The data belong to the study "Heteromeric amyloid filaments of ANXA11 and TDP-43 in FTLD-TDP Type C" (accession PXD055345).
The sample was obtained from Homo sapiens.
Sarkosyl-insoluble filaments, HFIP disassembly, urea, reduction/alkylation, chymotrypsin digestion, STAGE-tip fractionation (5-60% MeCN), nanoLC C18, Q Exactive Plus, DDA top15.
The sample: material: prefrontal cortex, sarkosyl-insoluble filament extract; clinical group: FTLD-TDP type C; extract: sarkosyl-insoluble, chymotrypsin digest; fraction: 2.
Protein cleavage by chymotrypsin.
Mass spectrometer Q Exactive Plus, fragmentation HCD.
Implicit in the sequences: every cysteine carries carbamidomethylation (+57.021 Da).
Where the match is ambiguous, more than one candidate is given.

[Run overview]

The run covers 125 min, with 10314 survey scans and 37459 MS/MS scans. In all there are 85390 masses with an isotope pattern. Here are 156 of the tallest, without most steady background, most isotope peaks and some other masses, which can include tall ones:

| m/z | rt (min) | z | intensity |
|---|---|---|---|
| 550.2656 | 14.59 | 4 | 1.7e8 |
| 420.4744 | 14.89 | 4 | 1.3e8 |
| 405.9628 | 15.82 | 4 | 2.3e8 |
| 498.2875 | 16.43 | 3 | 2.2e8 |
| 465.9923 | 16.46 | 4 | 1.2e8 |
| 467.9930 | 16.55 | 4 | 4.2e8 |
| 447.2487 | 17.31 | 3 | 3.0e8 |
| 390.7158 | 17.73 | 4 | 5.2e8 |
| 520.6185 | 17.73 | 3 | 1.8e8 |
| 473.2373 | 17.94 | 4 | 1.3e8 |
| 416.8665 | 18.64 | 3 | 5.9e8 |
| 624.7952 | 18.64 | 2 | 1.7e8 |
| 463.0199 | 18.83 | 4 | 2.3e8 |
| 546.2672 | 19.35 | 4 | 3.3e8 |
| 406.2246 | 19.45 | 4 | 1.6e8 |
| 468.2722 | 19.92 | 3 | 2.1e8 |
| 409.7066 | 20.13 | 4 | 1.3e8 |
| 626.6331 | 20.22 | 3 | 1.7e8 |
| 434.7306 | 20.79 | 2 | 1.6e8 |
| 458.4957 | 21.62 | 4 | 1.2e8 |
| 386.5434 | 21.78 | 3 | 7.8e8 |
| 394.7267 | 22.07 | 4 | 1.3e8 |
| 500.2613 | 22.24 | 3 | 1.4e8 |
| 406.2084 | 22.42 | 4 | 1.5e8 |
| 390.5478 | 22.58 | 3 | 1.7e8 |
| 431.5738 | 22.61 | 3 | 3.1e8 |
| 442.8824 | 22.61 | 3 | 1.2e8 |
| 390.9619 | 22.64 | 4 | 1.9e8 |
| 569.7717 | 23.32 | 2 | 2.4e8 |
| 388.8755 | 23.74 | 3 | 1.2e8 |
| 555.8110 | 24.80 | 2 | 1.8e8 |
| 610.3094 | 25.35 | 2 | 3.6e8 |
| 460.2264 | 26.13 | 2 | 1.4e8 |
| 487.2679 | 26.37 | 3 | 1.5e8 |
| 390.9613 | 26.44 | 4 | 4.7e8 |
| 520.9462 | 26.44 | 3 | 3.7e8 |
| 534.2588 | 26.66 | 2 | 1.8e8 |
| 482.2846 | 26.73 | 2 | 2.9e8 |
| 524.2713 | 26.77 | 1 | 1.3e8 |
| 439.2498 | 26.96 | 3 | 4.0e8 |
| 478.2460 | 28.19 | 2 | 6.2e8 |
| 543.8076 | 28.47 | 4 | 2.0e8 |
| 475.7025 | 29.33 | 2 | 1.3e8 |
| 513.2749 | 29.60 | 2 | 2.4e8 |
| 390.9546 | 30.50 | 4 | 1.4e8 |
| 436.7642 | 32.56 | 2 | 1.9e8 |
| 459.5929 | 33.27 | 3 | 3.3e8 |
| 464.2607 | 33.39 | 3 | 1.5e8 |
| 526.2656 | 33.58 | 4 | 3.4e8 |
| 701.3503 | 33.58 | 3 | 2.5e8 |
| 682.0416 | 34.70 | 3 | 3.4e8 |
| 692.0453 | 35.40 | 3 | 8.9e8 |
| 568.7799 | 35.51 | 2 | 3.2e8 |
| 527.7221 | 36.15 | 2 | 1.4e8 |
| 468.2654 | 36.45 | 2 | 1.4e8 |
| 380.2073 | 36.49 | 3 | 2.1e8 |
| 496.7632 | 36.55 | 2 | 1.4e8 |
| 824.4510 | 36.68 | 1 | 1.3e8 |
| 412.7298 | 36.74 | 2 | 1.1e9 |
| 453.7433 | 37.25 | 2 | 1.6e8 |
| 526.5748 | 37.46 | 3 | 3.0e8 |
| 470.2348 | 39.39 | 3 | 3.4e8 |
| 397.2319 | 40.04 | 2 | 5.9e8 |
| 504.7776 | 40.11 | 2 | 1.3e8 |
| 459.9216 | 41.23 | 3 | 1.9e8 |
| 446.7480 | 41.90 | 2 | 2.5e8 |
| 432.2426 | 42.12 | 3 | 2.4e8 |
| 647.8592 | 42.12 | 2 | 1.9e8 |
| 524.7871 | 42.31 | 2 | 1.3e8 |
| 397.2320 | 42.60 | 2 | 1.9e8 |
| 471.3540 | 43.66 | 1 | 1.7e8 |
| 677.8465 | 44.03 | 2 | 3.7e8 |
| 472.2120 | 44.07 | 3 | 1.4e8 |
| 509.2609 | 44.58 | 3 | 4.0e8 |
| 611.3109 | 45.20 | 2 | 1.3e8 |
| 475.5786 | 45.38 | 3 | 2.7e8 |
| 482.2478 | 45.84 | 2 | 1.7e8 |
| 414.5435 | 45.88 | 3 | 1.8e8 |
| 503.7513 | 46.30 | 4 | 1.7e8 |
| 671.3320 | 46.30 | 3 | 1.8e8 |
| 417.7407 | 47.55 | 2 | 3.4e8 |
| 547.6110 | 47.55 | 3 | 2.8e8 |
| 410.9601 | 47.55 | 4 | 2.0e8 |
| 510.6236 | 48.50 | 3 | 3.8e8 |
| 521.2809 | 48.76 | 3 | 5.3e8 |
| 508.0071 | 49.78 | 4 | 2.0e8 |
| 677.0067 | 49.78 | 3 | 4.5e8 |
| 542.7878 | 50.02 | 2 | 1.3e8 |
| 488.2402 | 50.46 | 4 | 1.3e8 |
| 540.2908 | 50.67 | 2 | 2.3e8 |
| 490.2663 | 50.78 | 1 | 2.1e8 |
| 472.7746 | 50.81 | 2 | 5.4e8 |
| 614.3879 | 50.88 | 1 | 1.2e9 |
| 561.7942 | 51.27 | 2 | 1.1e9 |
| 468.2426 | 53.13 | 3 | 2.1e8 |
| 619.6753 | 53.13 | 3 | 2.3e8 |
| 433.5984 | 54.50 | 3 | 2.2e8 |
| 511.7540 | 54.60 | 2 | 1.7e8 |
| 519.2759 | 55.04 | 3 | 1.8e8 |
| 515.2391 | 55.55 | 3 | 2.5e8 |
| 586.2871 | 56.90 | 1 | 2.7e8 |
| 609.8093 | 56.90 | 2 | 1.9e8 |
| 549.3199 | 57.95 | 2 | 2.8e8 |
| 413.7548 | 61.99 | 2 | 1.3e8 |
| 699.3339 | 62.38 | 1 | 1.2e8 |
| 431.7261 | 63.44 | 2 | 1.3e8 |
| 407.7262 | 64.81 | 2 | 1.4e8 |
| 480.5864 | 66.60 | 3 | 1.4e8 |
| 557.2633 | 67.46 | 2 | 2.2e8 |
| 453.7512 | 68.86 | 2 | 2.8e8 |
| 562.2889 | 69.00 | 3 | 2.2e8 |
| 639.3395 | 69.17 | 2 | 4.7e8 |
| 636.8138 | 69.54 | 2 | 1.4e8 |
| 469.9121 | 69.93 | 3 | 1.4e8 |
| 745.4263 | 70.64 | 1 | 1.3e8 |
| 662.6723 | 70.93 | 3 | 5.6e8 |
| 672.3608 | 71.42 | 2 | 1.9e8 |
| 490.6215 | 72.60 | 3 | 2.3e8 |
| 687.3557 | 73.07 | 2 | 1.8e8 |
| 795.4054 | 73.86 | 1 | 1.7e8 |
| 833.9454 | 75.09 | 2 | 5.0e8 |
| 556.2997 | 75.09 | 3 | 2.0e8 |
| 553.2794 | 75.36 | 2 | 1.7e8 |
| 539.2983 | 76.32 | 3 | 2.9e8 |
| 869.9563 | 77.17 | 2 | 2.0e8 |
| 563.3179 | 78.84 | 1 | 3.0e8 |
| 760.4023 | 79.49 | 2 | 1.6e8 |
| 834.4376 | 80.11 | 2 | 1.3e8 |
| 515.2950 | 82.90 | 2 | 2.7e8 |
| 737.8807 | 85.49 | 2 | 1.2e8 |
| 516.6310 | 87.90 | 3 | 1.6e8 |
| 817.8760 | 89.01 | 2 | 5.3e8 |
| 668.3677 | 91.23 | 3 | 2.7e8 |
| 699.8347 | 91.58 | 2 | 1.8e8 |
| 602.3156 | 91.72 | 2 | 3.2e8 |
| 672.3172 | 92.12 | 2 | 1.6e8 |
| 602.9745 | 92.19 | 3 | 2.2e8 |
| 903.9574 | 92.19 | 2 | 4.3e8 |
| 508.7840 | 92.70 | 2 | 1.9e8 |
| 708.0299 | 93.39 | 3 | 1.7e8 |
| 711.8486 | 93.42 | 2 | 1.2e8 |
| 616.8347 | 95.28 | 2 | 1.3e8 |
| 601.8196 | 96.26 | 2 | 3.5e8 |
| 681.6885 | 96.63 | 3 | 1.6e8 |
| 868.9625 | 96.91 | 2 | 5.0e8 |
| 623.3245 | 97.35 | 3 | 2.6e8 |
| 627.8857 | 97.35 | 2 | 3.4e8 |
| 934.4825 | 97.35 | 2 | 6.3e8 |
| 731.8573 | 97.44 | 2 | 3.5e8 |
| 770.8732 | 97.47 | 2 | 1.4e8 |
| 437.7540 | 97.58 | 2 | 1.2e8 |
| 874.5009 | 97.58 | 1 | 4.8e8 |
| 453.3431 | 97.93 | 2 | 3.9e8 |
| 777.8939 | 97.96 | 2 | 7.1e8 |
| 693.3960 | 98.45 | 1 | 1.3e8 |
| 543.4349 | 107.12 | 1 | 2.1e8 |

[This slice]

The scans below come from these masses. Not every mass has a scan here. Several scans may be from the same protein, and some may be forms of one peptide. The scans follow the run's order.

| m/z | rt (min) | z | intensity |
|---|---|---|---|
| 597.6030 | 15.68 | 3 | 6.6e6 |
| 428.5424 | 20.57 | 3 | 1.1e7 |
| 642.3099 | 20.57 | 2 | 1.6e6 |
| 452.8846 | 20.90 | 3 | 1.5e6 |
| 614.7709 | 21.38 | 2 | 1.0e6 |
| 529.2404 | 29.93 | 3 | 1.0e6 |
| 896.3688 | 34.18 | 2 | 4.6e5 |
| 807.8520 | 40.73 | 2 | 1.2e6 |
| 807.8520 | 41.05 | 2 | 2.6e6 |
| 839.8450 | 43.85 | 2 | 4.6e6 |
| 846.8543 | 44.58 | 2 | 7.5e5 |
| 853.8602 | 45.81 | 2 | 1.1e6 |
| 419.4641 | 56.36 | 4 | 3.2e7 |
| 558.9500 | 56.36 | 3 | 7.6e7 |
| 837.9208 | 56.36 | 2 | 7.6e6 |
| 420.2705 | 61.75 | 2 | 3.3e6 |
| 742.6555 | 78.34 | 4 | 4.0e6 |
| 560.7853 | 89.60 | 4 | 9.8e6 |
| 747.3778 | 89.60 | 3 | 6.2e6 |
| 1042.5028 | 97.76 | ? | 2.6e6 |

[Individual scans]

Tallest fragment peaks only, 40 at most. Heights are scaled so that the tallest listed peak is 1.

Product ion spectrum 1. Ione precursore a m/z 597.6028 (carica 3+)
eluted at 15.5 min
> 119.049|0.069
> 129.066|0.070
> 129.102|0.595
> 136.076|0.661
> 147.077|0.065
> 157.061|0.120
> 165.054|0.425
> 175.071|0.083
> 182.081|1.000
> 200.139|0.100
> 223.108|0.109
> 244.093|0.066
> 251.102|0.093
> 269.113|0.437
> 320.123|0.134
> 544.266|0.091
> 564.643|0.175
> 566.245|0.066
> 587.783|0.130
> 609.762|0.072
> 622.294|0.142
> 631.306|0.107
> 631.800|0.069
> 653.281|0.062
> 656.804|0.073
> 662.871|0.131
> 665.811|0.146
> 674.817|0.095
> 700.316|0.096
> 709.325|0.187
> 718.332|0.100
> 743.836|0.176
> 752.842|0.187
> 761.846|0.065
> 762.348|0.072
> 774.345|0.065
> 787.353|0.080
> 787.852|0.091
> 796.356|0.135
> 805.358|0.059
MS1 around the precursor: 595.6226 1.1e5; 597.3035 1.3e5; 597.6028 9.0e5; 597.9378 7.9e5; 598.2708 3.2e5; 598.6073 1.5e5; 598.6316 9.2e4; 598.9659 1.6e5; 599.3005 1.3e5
Marked peaks:
182.081 → y1
269.113 → y2
200.139 → b2
544.266 → b11++
587.783 → b12++
631.306 → b13++
674.817 → b14++
718.332 → b15++
761.846 → b16++
805.358 → b17++
251.102 → y2-H2O
622.294 → b13-H2O++
665.811 → b14-H2O++
709.325 → b15-H2O++
752.842 → b16-H2O++
796.356 → b17-H2O++
147.077 → internal SS-CO
157.061 → internal SS-H2O
175.071 → internal SS
244.093 → internal N[Deamidated]Q
136.076 → Imm-Y
762.348 → b16++ isotope
What it could be:
- AKPRN[Deamidated]QGGYGGSSSSSSY (confidence 0.65)
- AKPRNQ[Deamidated]GGYGGSSSSSSY (confidence 0.15)
- none of these (confidence 0.20)
Source protein: Heterogeneous nuclear ribonucleoprotein A1 (HNRNPA1, P09651) (or a close relative), if the peptide is right

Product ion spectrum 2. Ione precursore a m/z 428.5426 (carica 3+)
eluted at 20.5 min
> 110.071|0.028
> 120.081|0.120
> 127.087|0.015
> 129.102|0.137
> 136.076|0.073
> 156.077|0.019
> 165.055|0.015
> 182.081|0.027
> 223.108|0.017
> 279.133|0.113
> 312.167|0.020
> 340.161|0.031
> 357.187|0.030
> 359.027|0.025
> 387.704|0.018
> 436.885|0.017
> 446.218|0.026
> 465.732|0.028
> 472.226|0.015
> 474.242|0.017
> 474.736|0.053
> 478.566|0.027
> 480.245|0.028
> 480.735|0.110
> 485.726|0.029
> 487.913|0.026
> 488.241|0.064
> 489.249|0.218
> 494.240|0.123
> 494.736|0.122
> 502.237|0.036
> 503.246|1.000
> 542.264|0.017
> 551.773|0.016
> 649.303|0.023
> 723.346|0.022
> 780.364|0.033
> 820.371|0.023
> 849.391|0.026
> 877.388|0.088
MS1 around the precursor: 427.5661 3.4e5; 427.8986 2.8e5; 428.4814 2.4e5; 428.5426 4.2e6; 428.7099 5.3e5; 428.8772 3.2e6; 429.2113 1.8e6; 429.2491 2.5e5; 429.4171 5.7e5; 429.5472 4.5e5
Marked peaks:
182.081 → y1
279.133 → y2
723.346 → y7
780.364 → y8
357.187 → b4
387.704 → b8++
474.736 → b10++
503.246 → b11++
551.773 → b12++
340.161 → b4-NH3
465.732 → b10-H2O++
494.240 → b11-H2O++
494.736 → b11-NH3++
120.081 → Imm-F
136.076 → Imm-Y
What it could be:
- KGGNFGGRSSGPY (confidence 0.99)
Source protein: Heterogeneous nuclear ribonucleoprotein A1 (HNRNPA1, P09651) (or a close relative)

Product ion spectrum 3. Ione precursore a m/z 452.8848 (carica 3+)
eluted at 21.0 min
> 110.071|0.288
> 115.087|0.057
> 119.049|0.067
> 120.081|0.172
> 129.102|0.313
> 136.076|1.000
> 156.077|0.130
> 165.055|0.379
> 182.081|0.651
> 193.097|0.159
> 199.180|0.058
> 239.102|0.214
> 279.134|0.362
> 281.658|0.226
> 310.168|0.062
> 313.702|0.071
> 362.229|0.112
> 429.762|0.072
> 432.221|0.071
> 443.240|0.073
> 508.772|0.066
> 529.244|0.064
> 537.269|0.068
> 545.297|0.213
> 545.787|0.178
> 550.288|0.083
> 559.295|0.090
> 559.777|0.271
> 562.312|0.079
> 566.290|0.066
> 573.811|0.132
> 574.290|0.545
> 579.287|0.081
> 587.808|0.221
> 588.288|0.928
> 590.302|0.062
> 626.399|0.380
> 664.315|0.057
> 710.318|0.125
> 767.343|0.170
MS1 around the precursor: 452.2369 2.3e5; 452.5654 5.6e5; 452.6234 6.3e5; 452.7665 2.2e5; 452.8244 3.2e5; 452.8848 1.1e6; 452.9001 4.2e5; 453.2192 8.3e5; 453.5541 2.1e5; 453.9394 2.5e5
Marked peaks:
182.081 → y1
239.102 → y2
710.318 → y8
767.343 → y9
443.240 → b5
590.302 → b6
559.777 → b13++
588.288 → b14++
579.287 → b14-H2O++
562.312 → a6
120.081 → Imm-F
136.076 → Imm-Y
What it could be:
- SGR[Dimethyl]GGFGGSRGGGGY (confidence 0.35)
- none of these (confidence 0.65)
Source protein: Heterogeneous nuclear ribonucleoprotein A1 (HNRNPA1, P09651) (or a close relative), if the peptide is right

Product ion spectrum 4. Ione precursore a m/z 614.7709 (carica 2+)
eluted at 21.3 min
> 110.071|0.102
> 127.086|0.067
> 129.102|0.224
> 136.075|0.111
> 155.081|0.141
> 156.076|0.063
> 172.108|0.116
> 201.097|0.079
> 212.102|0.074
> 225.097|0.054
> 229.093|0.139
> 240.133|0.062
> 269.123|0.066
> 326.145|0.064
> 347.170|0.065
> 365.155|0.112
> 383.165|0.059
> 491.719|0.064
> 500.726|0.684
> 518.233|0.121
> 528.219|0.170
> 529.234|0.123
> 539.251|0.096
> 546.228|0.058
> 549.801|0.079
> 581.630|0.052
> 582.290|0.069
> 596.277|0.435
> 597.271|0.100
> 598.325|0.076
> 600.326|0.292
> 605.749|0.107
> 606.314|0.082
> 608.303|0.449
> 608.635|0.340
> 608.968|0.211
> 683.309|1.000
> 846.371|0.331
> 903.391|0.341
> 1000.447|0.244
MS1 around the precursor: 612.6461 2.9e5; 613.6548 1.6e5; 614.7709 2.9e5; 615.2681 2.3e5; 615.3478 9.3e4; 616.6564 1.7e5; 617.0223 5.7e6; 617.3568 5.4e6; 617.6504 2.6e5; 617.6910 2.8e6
Marked peaks:
539.251 → y5
596.277 → y6
683.309 → y7
846.371 → y8
903.391 → y9
1000.447 → y10
500.726 → y10++
529.234 → y11++
229.093 → b4
326.145 → b5
383.165 → b6
546.228 → b7
491.719 → y10-H2O++
365.155 → b6-H2O
528.219 → b7-H2O
201.097 → a4
518.233 → a7
127.086 → internal GP-CO
155.081 → internal GP
212.102 → internal GGP
269.123 → internal GGGP
136.075 → Imm-Y
What it could be:
- GGGGPGYSGGSRGY (confidence 0.99)
Source protein: Heterogeneous nuclear ribonucleoprotein A1 (HNRNPA1, P09651)

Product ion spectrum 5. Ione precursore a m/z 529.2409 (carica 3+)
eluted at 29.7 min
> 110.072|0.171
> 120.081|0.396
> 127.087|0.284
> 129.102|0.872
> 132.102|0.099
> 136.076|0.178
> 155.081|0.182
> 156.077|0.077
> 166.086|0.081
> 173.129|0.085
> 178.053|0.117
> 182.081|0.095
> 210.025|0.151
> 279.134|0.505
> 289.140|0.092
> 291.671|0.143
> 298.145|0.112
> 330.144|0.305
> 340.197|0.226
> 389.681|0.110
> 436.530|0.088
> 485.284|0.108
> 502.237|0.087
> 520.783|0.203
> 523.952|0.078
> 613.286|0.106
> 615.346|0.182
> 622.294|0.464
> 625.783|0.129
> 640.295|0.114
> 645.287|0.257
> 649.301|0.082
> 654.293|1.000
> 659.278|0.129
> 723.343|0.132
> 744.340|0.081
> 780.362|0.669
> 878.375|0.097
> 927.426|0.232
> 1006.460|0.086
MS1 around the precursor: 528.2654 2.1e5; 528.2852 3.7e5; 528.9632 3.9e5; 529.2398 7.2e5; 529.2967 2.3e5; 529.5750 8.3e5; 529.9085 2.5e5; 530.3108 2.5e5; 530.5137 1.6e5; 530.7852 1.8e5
Compared with scan 2, the neutral mass is about 302.09 Da heavier. Recurring here: scan 2's y1, y2, y7 and y8. Shifted by that mass, divided by the ion's charge: that scan's b4 to 659.278 (b7 here), b10++ to 625.783 (b13++ here), b11++ to 654.293 (b14++ here).
Marked peaks:
182.081 → y1
279.134 → y2
723.343 → y7
780.362 → y8
927.426 → y9
155.081 → b2
659.278 → b7
330.144 → b7++
625.783 → b13++
654.293 → b14++
645.287 → b14-H2O++
127.087 → a2
120.081 → Imm-F
136.076 → Imm-Y
What it could be:
- GPM[Oxidation]KGGN[Deamidated]FGGRSSGPY (confidence 0.85)
- none of these (confidence 0.15)
Source protein: Heterogeneous nuclear ribonucleoprotein A1 (HNRNPA1, P09651) (or a close relative)

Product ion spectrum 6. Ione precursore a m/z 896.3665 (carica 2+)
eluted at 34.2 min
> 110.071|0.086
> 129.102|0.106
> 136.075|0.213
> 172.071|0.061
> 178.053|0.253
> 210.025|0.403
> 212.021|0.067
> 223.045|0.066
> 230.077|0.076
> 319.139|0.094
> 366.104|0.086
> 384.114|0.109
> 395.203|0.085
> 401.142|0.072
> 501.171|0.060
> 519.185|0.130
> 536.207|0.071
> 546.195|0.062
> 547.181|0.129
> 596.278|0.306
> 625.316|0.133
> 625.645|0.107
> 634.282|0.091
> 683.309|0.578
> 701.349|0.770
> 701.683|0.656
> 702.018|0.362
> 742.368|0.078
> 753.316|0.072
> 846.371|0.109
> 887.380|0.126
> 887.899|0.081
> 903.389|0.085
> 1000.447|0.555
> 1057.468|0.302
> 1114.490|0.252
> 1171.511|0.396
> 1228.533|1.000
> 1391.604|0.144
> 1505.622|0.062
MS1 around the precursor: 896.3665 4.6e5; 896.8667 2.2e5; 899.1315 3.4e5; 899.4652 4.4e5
Relative to scan 4, the neutral mass is about 563.19 Da heavier. The peaks in common include scan 4's y6, y7, y8, y9 and y10.
Marked peaks:
395.203 → y3
596.278 → y6
683.309 → y7
846.371 → y8
903.389 → y9
1000.447 → y10
1057.468 → y11
1114.490 → y12
1171.511 → y13
1228.533 → y14
1391.604 → y15
753.316 → y17++
172.071 → b2
401.142 → b5
384.114 → b5-NH3
546.195 → b6-H2O
547.181 → b6-NH3
230.077 → internal ND
136.075 → Imm-Y
What it could be:
- GNDGGYGGGGPGYSGGSRGY (confidence 0.99)
Source protein: Heterogeneous nuclear ribonucleoprotein A1 (HNRNPA1, P09651)

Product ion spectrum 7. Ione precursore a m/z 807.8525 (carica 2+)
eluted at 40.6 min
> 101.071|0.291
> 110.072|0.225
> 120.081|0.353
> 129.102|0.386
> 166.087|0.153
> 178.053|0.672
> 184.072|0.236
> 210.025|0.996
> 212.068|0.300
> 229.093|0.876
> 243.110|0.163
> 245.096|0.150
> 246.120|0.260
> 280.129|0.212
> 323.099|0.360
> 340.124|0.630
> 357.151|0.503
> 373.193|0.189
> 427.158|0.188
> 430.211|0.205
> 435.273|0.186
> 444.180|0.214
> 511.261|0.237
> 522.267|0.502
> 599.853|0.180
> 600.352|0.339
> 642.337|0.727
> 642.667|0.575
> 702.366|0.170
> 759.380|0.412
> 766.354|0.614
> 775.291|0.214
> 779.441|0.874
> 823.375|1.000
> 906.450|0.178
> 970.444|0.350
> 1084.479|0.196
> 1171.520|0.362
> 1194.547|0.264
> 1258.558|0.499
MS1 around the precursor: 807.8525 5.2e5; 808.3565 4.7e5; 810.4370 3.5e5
Marked peaks:
166.087 → y1
280.129 → y2
522.267 → y5
766.354 → y7
823.375 → y8
970.444 → y9
1084.479 → y10
1171.520 → y11
1258.558 → y12
229.093 → b2
357.151 → b3
444.180 → b4
759.380 → y8-CH4SO
906.450 → y9-CH4SO
1194.547 → y12-CH4SO
212.068 → b2-NH3
340.124 → b3-NH3
427.158 → b4-NH3
775.291 → b7-NH3
243.110 → internal NQ
245.096 → internal PM[Oxidation]
430.211 → internal GPM[Oxidation]K
101.071 → Imm-Q
120.081 → Imm-F
What it could be:
- NNQSSNFGPM[Oxidation]KGGNF (confidence 0.99)
Source protein: Heterogeneous nuclear ribonucleoprotein A1 (HNRNPA1, P09651) (or a close relative)

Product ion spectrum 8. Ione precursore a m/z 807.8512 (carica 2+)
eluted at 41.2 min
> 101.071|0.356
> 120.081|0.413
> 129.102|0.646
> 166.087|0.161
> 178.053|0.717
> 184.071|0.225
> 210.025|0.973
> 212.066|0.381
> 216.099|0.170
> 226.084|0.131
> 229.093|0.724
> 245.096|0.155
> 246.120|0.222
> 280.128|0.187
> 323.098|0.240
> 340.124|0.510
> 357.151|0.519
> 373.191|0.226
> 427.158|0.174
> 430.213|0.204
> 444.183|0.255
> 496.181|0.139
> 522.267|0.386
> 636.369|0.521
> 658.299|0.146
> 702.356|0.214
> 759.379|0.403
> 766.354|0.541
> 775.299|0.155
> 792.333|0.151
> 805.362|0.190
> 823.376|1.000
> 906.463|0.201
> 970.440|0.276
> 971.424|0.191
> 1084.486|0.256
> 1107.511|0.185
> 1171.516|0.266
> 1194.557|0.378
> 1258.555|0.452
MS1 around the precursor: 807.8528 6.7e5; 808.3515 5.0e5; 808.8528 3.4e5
Same precursor as scan 7. Recurring here: scan 7's y2, y5, y7, y8, y9, y10, y11 and y12.
Marked peaks:
166.087 → y1
280.128 → y2
522.267 → y5
766.354 → y7
823.376 → y8
970.440 → y9
1084.486 → y10
1171.516 → y11
1258.555 → y12
229.093 → b2
357.151 → b3
444.183 → b4
792.333 → b7
702.356 → y7-CH4SO
759.379 → y8-CH4SO
1194.557 → y12-CH4SO
212.066 → b2-NH3
340.124 → b3-NH3
427.158 → b4-NH3
775.299 → b7-NH3
216.099 → internal QS
245.096 → internal PM[Oxidation]
373.191 → internal PM[Oxidation]K
430.213 → internal GPM[Oxidation]K
101.071 → Imm-Q
120.081 → Imm-F
What it could be:
- NNQSSNFGPM[Oxidation]KGGNF (confidence 0.99)
Source protein: Heterogeneous nuclear ribonucleoprotein A1 (HNRNPA1, P09651) (or a close relative)

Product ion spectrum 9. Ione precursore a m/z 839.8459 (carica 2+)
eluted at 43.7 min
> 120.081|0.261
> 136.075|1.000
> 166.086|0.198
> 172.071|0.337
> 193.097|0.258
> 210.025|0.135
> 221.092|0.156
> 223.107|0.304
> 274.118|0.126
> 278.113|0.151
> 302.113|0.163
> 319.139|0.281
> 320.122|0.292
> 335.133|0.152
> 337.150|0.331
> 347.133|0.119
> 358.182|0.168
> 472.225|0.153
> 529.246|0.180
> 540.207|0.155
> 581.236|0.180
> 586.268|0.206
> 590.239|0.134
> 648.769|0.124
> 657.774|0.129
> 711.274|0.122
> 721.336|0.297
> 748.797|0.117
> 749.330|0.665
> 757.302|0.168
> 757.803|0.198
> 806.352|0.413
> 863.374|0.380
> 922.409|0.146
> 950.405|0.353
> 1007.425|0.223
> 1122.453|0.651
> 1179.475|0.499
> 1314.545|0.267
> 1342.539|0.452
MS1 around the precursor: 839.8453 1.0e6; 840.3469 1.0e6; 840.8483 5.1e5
Marked peaks:
166.086 → y1
223.107 → y2
337.150 → y3
358.182 → b4
472.225 → b6
529.246 → b7
586.268 → b8
749.330 → b9
806.352 → b10
863.374 → b11
950.405 → b12
1007.425 → b13
1122.453 → b14
1179.475 → b15
590.239 → b15++
1342.539 → b16
757.302 → b18++
319.139 → y3-H2O
320.122 → y3-NH3
540.207 → y5-NH3
711.274 → y7-H2O
581.236 → b15-H2O++
748.797 → b18-NH3++
721.336 → a9
922.409 → a12
1314.545 → a16
172.071 → internal NG
193.097 → internal GY-CO
221.092 → internal GY
278.113 → internal YN
335.133 → internal GYN
120.081 → Imm-F
136.075 → Imm-Y
757.803 → b18++ isotope
What it could be:
- GGSRGGGGYGGSGDGYNGF (confidence 0.99)
Source protein: Heterogeneous nuclear ribonucleoprotein A1 (HNRNPA1, P09651) (or a close relative)

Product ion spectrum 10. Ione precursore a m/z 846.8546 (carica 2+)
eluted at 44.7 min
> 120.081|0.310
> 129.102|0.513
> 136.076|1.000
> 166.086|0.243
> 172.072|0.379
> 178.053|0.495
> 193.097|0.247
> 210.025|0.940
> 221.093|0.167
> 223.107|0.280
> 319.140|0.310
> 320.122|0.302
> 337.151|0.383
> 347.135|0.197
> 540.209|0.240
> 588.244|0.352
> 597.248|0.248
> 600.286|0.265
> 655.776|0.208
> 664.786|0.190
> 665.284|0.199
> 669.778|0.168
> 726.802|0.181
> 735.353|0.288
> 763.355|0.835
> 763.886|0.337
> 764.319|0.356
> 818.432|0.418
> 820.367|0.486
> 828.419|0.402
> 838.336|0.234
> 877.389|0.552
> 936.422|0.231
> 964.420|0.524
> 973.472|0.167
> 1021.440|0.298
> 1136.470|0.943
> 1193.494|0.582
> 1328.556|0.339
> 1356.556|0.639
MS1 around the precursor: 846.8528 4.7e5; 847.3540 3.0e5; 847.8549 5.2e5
Relative to scan 9, the neutral mass is about 14.02 Da heavier. The peaks in common include that scan's y1, y2 and y3. Moved by the same mass: scan 9's b8 to 600.286, b9 to 763.355, b10 to 820.367, b11 to 877.389, b12 to 964.420.
Marked peaks:
166.086 → y1
223.107 → y2
337.151 → y3
600.286 → b8
763.355 → b9
820.367 → b10
877.389 → b11
964.420 → b12
1021.440 → b13
1136.470 → b14
1193.494 → b15
597.248 → b15++
1356.556 → b16
764.319 → b18++
319.140 → y3-H2O
320.122 → y3-NH3
540.209 → y5-NH3
588.244 → b15-H2O++
669.778 → b16-H2O++
726.802 → b17-H2O++
735.353 → a9
936.422 → a12
1328.556 → a16
838.336 → precursor-NH3++
172.072 → internal NG
193.097 → internal GY-CO
221.093 → internal GY
120.081 → Imm-F
136.076 → Imm-Y
What it could be:
- GGSR[Methyl]GGGGYGGSGDGYNGF (confidence 0.80)
- none of these (confidence 0.20)
Source protein: Heterogeneous nuclear ribonucleoprotein A1 (HNRNPA1, P09651) (or a close relative), if the peptide is right

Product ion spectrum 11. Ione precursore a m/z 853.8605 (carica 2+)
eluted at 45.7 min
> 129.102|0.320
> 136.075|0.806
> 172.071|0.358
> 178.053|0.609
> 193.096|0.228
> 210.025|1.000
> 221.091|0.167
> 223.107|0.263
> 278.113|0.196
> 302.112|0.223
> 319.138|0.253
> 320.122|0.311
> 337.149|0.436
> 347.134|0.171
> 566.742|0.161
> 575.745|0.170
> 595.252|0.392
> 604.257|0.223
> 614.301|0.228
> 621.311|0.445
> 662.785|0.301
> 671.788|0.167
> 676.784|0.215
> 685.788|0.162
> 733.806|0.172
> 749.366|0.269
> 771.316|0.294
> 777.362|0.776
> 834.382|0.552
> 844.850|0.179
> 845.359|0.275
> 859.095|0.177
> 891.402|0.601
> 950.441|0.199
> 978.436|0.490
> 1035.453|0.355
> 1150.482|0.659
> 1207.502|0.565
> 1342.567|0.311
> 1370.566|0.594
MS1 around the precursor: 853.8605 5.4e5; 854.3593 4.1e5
Relative to scan 9, this peptide measures about 28.03 Da heavier. Shared peaks include scan 9's y2 and y3. Shifted by that mass: that scan's b8 to 614.301, b9 to 777.362, b10 to 834.382, b11 to 891.402, b12 to 978.436.
Marked peaks:
223.107 → y2
337.149 → y3
614.301 → b8
777.362 → b9
834.382 → b10
891.402 → b11
978.436 → b12
1035.453 → b13
1150.482 → b14
575.745 → b14++
1207.502 → b15
604.257 → b15++
1370.566 → b16
685.788 → b16++
771.316 → b18++
319.138 → y3-H2O
320.122 → y3-NH3
566.742 → b14-H2O++
595.252 → b15-H2O++
676.784 → b16-H2O++
733.806 → b17-H2O++
749.366 → a9
950.441 → a12
1342.567 → a16
844.850 → precursor-H2O++
172.071 → internal NG
193.096 → internal GY-CO
221.091 → internal GY
278.113 → internal YN
136.075 → Imm-Y
845.359 → precursor-H2O++ isotope
What it could be:
- GGSR[Dimethyl]GGGGYGGSGDGYNGF (confidence 0.80)
- none of these (confidence 0.20)
Source protein: Heterogeneous nuclear ribonucleoprotein A1 (HNRNPA1, P09651) (or a close relative), if the peptide is right

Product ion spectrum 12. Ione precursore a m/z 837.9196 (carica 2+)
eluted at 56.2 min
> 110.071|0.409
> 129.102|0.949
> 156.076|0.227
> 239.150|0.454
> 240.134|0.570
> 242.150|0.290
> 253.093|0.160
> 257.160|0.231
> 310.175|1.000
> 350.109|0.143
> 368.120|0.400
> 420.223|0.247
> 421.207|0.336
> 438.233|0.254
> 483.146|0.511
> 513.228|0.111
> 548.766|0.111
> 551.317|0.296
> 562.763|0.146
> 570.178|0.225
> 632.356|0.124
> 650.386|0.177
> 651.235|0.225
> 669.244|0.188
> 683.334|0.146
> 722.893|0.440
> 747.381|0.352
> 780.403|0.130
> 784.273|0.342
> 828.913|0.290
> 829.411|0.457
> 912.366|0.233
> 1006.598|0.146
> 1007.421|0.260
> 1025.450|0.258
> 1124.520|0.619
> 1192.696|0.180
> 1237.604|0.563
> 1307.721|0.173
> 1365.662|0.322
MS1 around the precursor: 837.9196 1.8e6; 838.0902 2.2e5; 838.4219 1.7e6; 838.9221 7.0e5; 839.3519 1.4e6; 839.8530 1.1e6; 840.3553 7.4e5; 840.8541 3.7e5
Marked peaks:
310.175 → y2
438.233 → y3
551.317 → y4
650.386 → y5
1006.598 → y8
1192.696 → y10
1307.721 → y11
722.893 → y12++
780.403 → y13++
368.120 → b3
483.146 → b4
570.178 → b5
669.244 → b6
784.273 → b7
912.366 → b8
1025.450 → b9
513.228 → b9++
1124.520 → b10
562.763 → b10++
1237.604 → b11
1365.662 → b12
683.334 → b12++
747.381 → b13++
420.223 → y3-H2O
421.207 → y3-NH3
350.109 → b3-H2O
651.235 → b6-H2O
828.913 → precursor-H2O++
829.411 → precursor-NH3++
242.150 → internal IQ
253.093 → internal DH
257.160 → internal QK
110.071 → Imm-H
What it could be:
- DDHDSVDKIVIQKY (confidence 0.99)
Source protein: Heterogeneous nuclear ribonucleoprotein A1 (HNRNPA1, P09651) (or a close relative)

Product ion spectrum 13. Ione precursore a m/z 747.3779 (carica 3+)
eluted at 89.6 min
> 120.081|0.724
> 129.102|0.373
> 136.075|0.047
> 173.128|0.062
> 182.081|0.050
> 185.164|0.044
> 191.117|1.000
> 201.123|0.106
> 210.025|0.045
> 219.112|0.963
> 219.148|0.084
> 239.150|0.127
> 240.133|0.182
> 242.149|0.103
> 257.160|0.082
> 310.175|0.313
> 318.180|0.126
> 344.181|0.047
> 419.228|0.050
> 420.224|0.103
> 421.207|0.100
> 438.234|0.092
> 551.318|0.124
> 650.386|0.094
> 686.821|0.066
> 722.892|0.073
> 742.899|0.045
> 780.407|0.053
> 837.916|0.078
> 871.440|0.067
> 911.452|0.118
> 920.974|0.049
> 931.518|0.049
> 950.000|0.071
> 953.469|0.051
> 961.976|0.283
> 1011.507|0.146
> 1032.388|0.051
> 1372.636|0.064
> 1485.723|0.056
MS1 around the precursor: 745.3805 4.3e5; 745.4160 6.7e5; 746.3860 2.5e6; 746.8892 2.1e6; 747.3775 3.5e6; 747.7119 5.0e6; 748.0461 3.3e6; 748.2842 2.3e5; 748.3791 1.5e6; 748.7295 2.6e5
Compared with scan 12, the neutral mass is about 565.29 Da heavier. The peaks in common include that scan's y2, y3, y4, y5, y12++ and y13++.
Marked peaks:
182.081 → y1
310.175 → y2
438.234 → y3
551.318 → y4
650.386 → y5
722.892 → y12++
780.407 → y13++
837.916 → y14++
911.452 → y15++
961.976 → y16++
1011.507 → y17++
219.112 → b2
318.180 → b3
419.228 → b4
420.224 → y3-H2O
421.207 → y3-NH3
953.469 → y16-NH3++
191.117 → a2
173.128 → internal VT-CO
201.123 → internal VT
242.149 → internal IQ
257.160 → internal QK
120.081 → Imm-F
136.075 → Imm-Y
What it could be:
- AFVTFDDHDSVDKIVIQKY (confidence 0.99)
Source protein: Heterogeneous nuclear ribonucleoprotein A1 (HNRNPA1, P09651) (or a close relative)

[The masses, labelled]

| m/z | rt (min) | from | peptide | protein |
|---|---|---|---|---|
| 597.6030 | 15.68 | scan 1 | AKPRN[Deamidated]QGGYGGSSSSSSY (uncertain) | HNRNPA1 (or a close relative), if the peptide is right |
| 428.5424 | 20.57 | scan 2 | KGGNFGGRSSGPY | HNRNPA1 (or a close relative) |
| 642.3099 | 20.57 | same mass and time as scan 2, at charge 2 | KGGNFGGRSSGPY | HNRNPA1 (or a close relative) |
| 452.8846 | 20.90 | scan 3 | SGR[Dimethyl]GGFGGSRGGGGY (only a guess) | HNRNPA1 (or a close relative), if the peptide is right |
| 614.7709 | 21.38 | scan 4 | GGGGPGYSGGSRGY | HNRNPA1 |
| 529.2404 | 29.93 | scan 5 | GPM[Oxidation]KGGN[Deamidated]FGGRSSGPY | HNRNPA1 (or a close relative) |
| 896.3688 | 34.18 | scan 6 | GNDGGYGGGGPGYSGGSRGY | HNRNPA1 |
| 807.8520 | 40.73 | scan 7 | NNQSSNFGPM[Oxidation]KGGNF | HNRNPA1 (or a close relative) |
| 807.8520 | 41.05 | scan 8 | NNQSSNFGPM[Oxidation]KGGNF | HNRNPA1 (or a close relative) |
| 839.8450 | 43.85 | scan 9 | GGSRGGGGYGGSGDGYNGF | HNRNPA1 (or a close relative) |
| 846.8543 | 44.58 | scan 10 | GGSR[Methyl]GGGGYGGSGDGYNGF (uncertain) | HNRNPA1 (or a close relative), if the peptide is right |
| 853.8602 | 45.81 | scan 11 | GGSR[Dimethyl]GGGGYGGSGDGYNGF (uncertain) | HNRNPA1 (or a close relative), if the peptide is right |
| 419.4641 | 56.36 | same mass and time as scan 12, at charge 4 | DDHDSVDKIVIQKY | HNRNPA1 (or a close relative) |
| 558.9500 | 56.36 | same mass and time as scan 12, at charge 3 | DDHDSVDKIVIQKY | HNRNPA1 (or a close relative) |
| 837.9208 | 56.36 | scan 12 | DDHDSVDKIVIQKY | HNRNPA1 (or a close relative) |
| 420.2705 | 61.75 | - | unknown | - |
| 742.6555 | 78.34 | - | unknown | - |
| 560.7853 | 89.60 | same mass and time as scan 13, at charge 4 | AFVTFDDHDSVDKIVIQKY | HNRNPA1 (or a close relative) |
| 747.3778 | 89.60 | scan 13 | AFVTFDDHDSVDKIVIQKY | HNRNPA1 (or a close relative) |
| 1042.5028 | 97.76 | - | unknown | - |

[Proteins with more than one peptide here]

- Scans 2, 4, 5, 6, 7, 8, 9, 12 and 13: 8 peptides of Heterogeneous nuclear ribonucleoprotein A1 (HNRNPA1, P09651). These scans cover residues 149-167, 229-267 and 319-341 of its 372 residues. 6 of the peptides could also come from a close relative. Scans 1, 3, 10 and 11 may belong here too.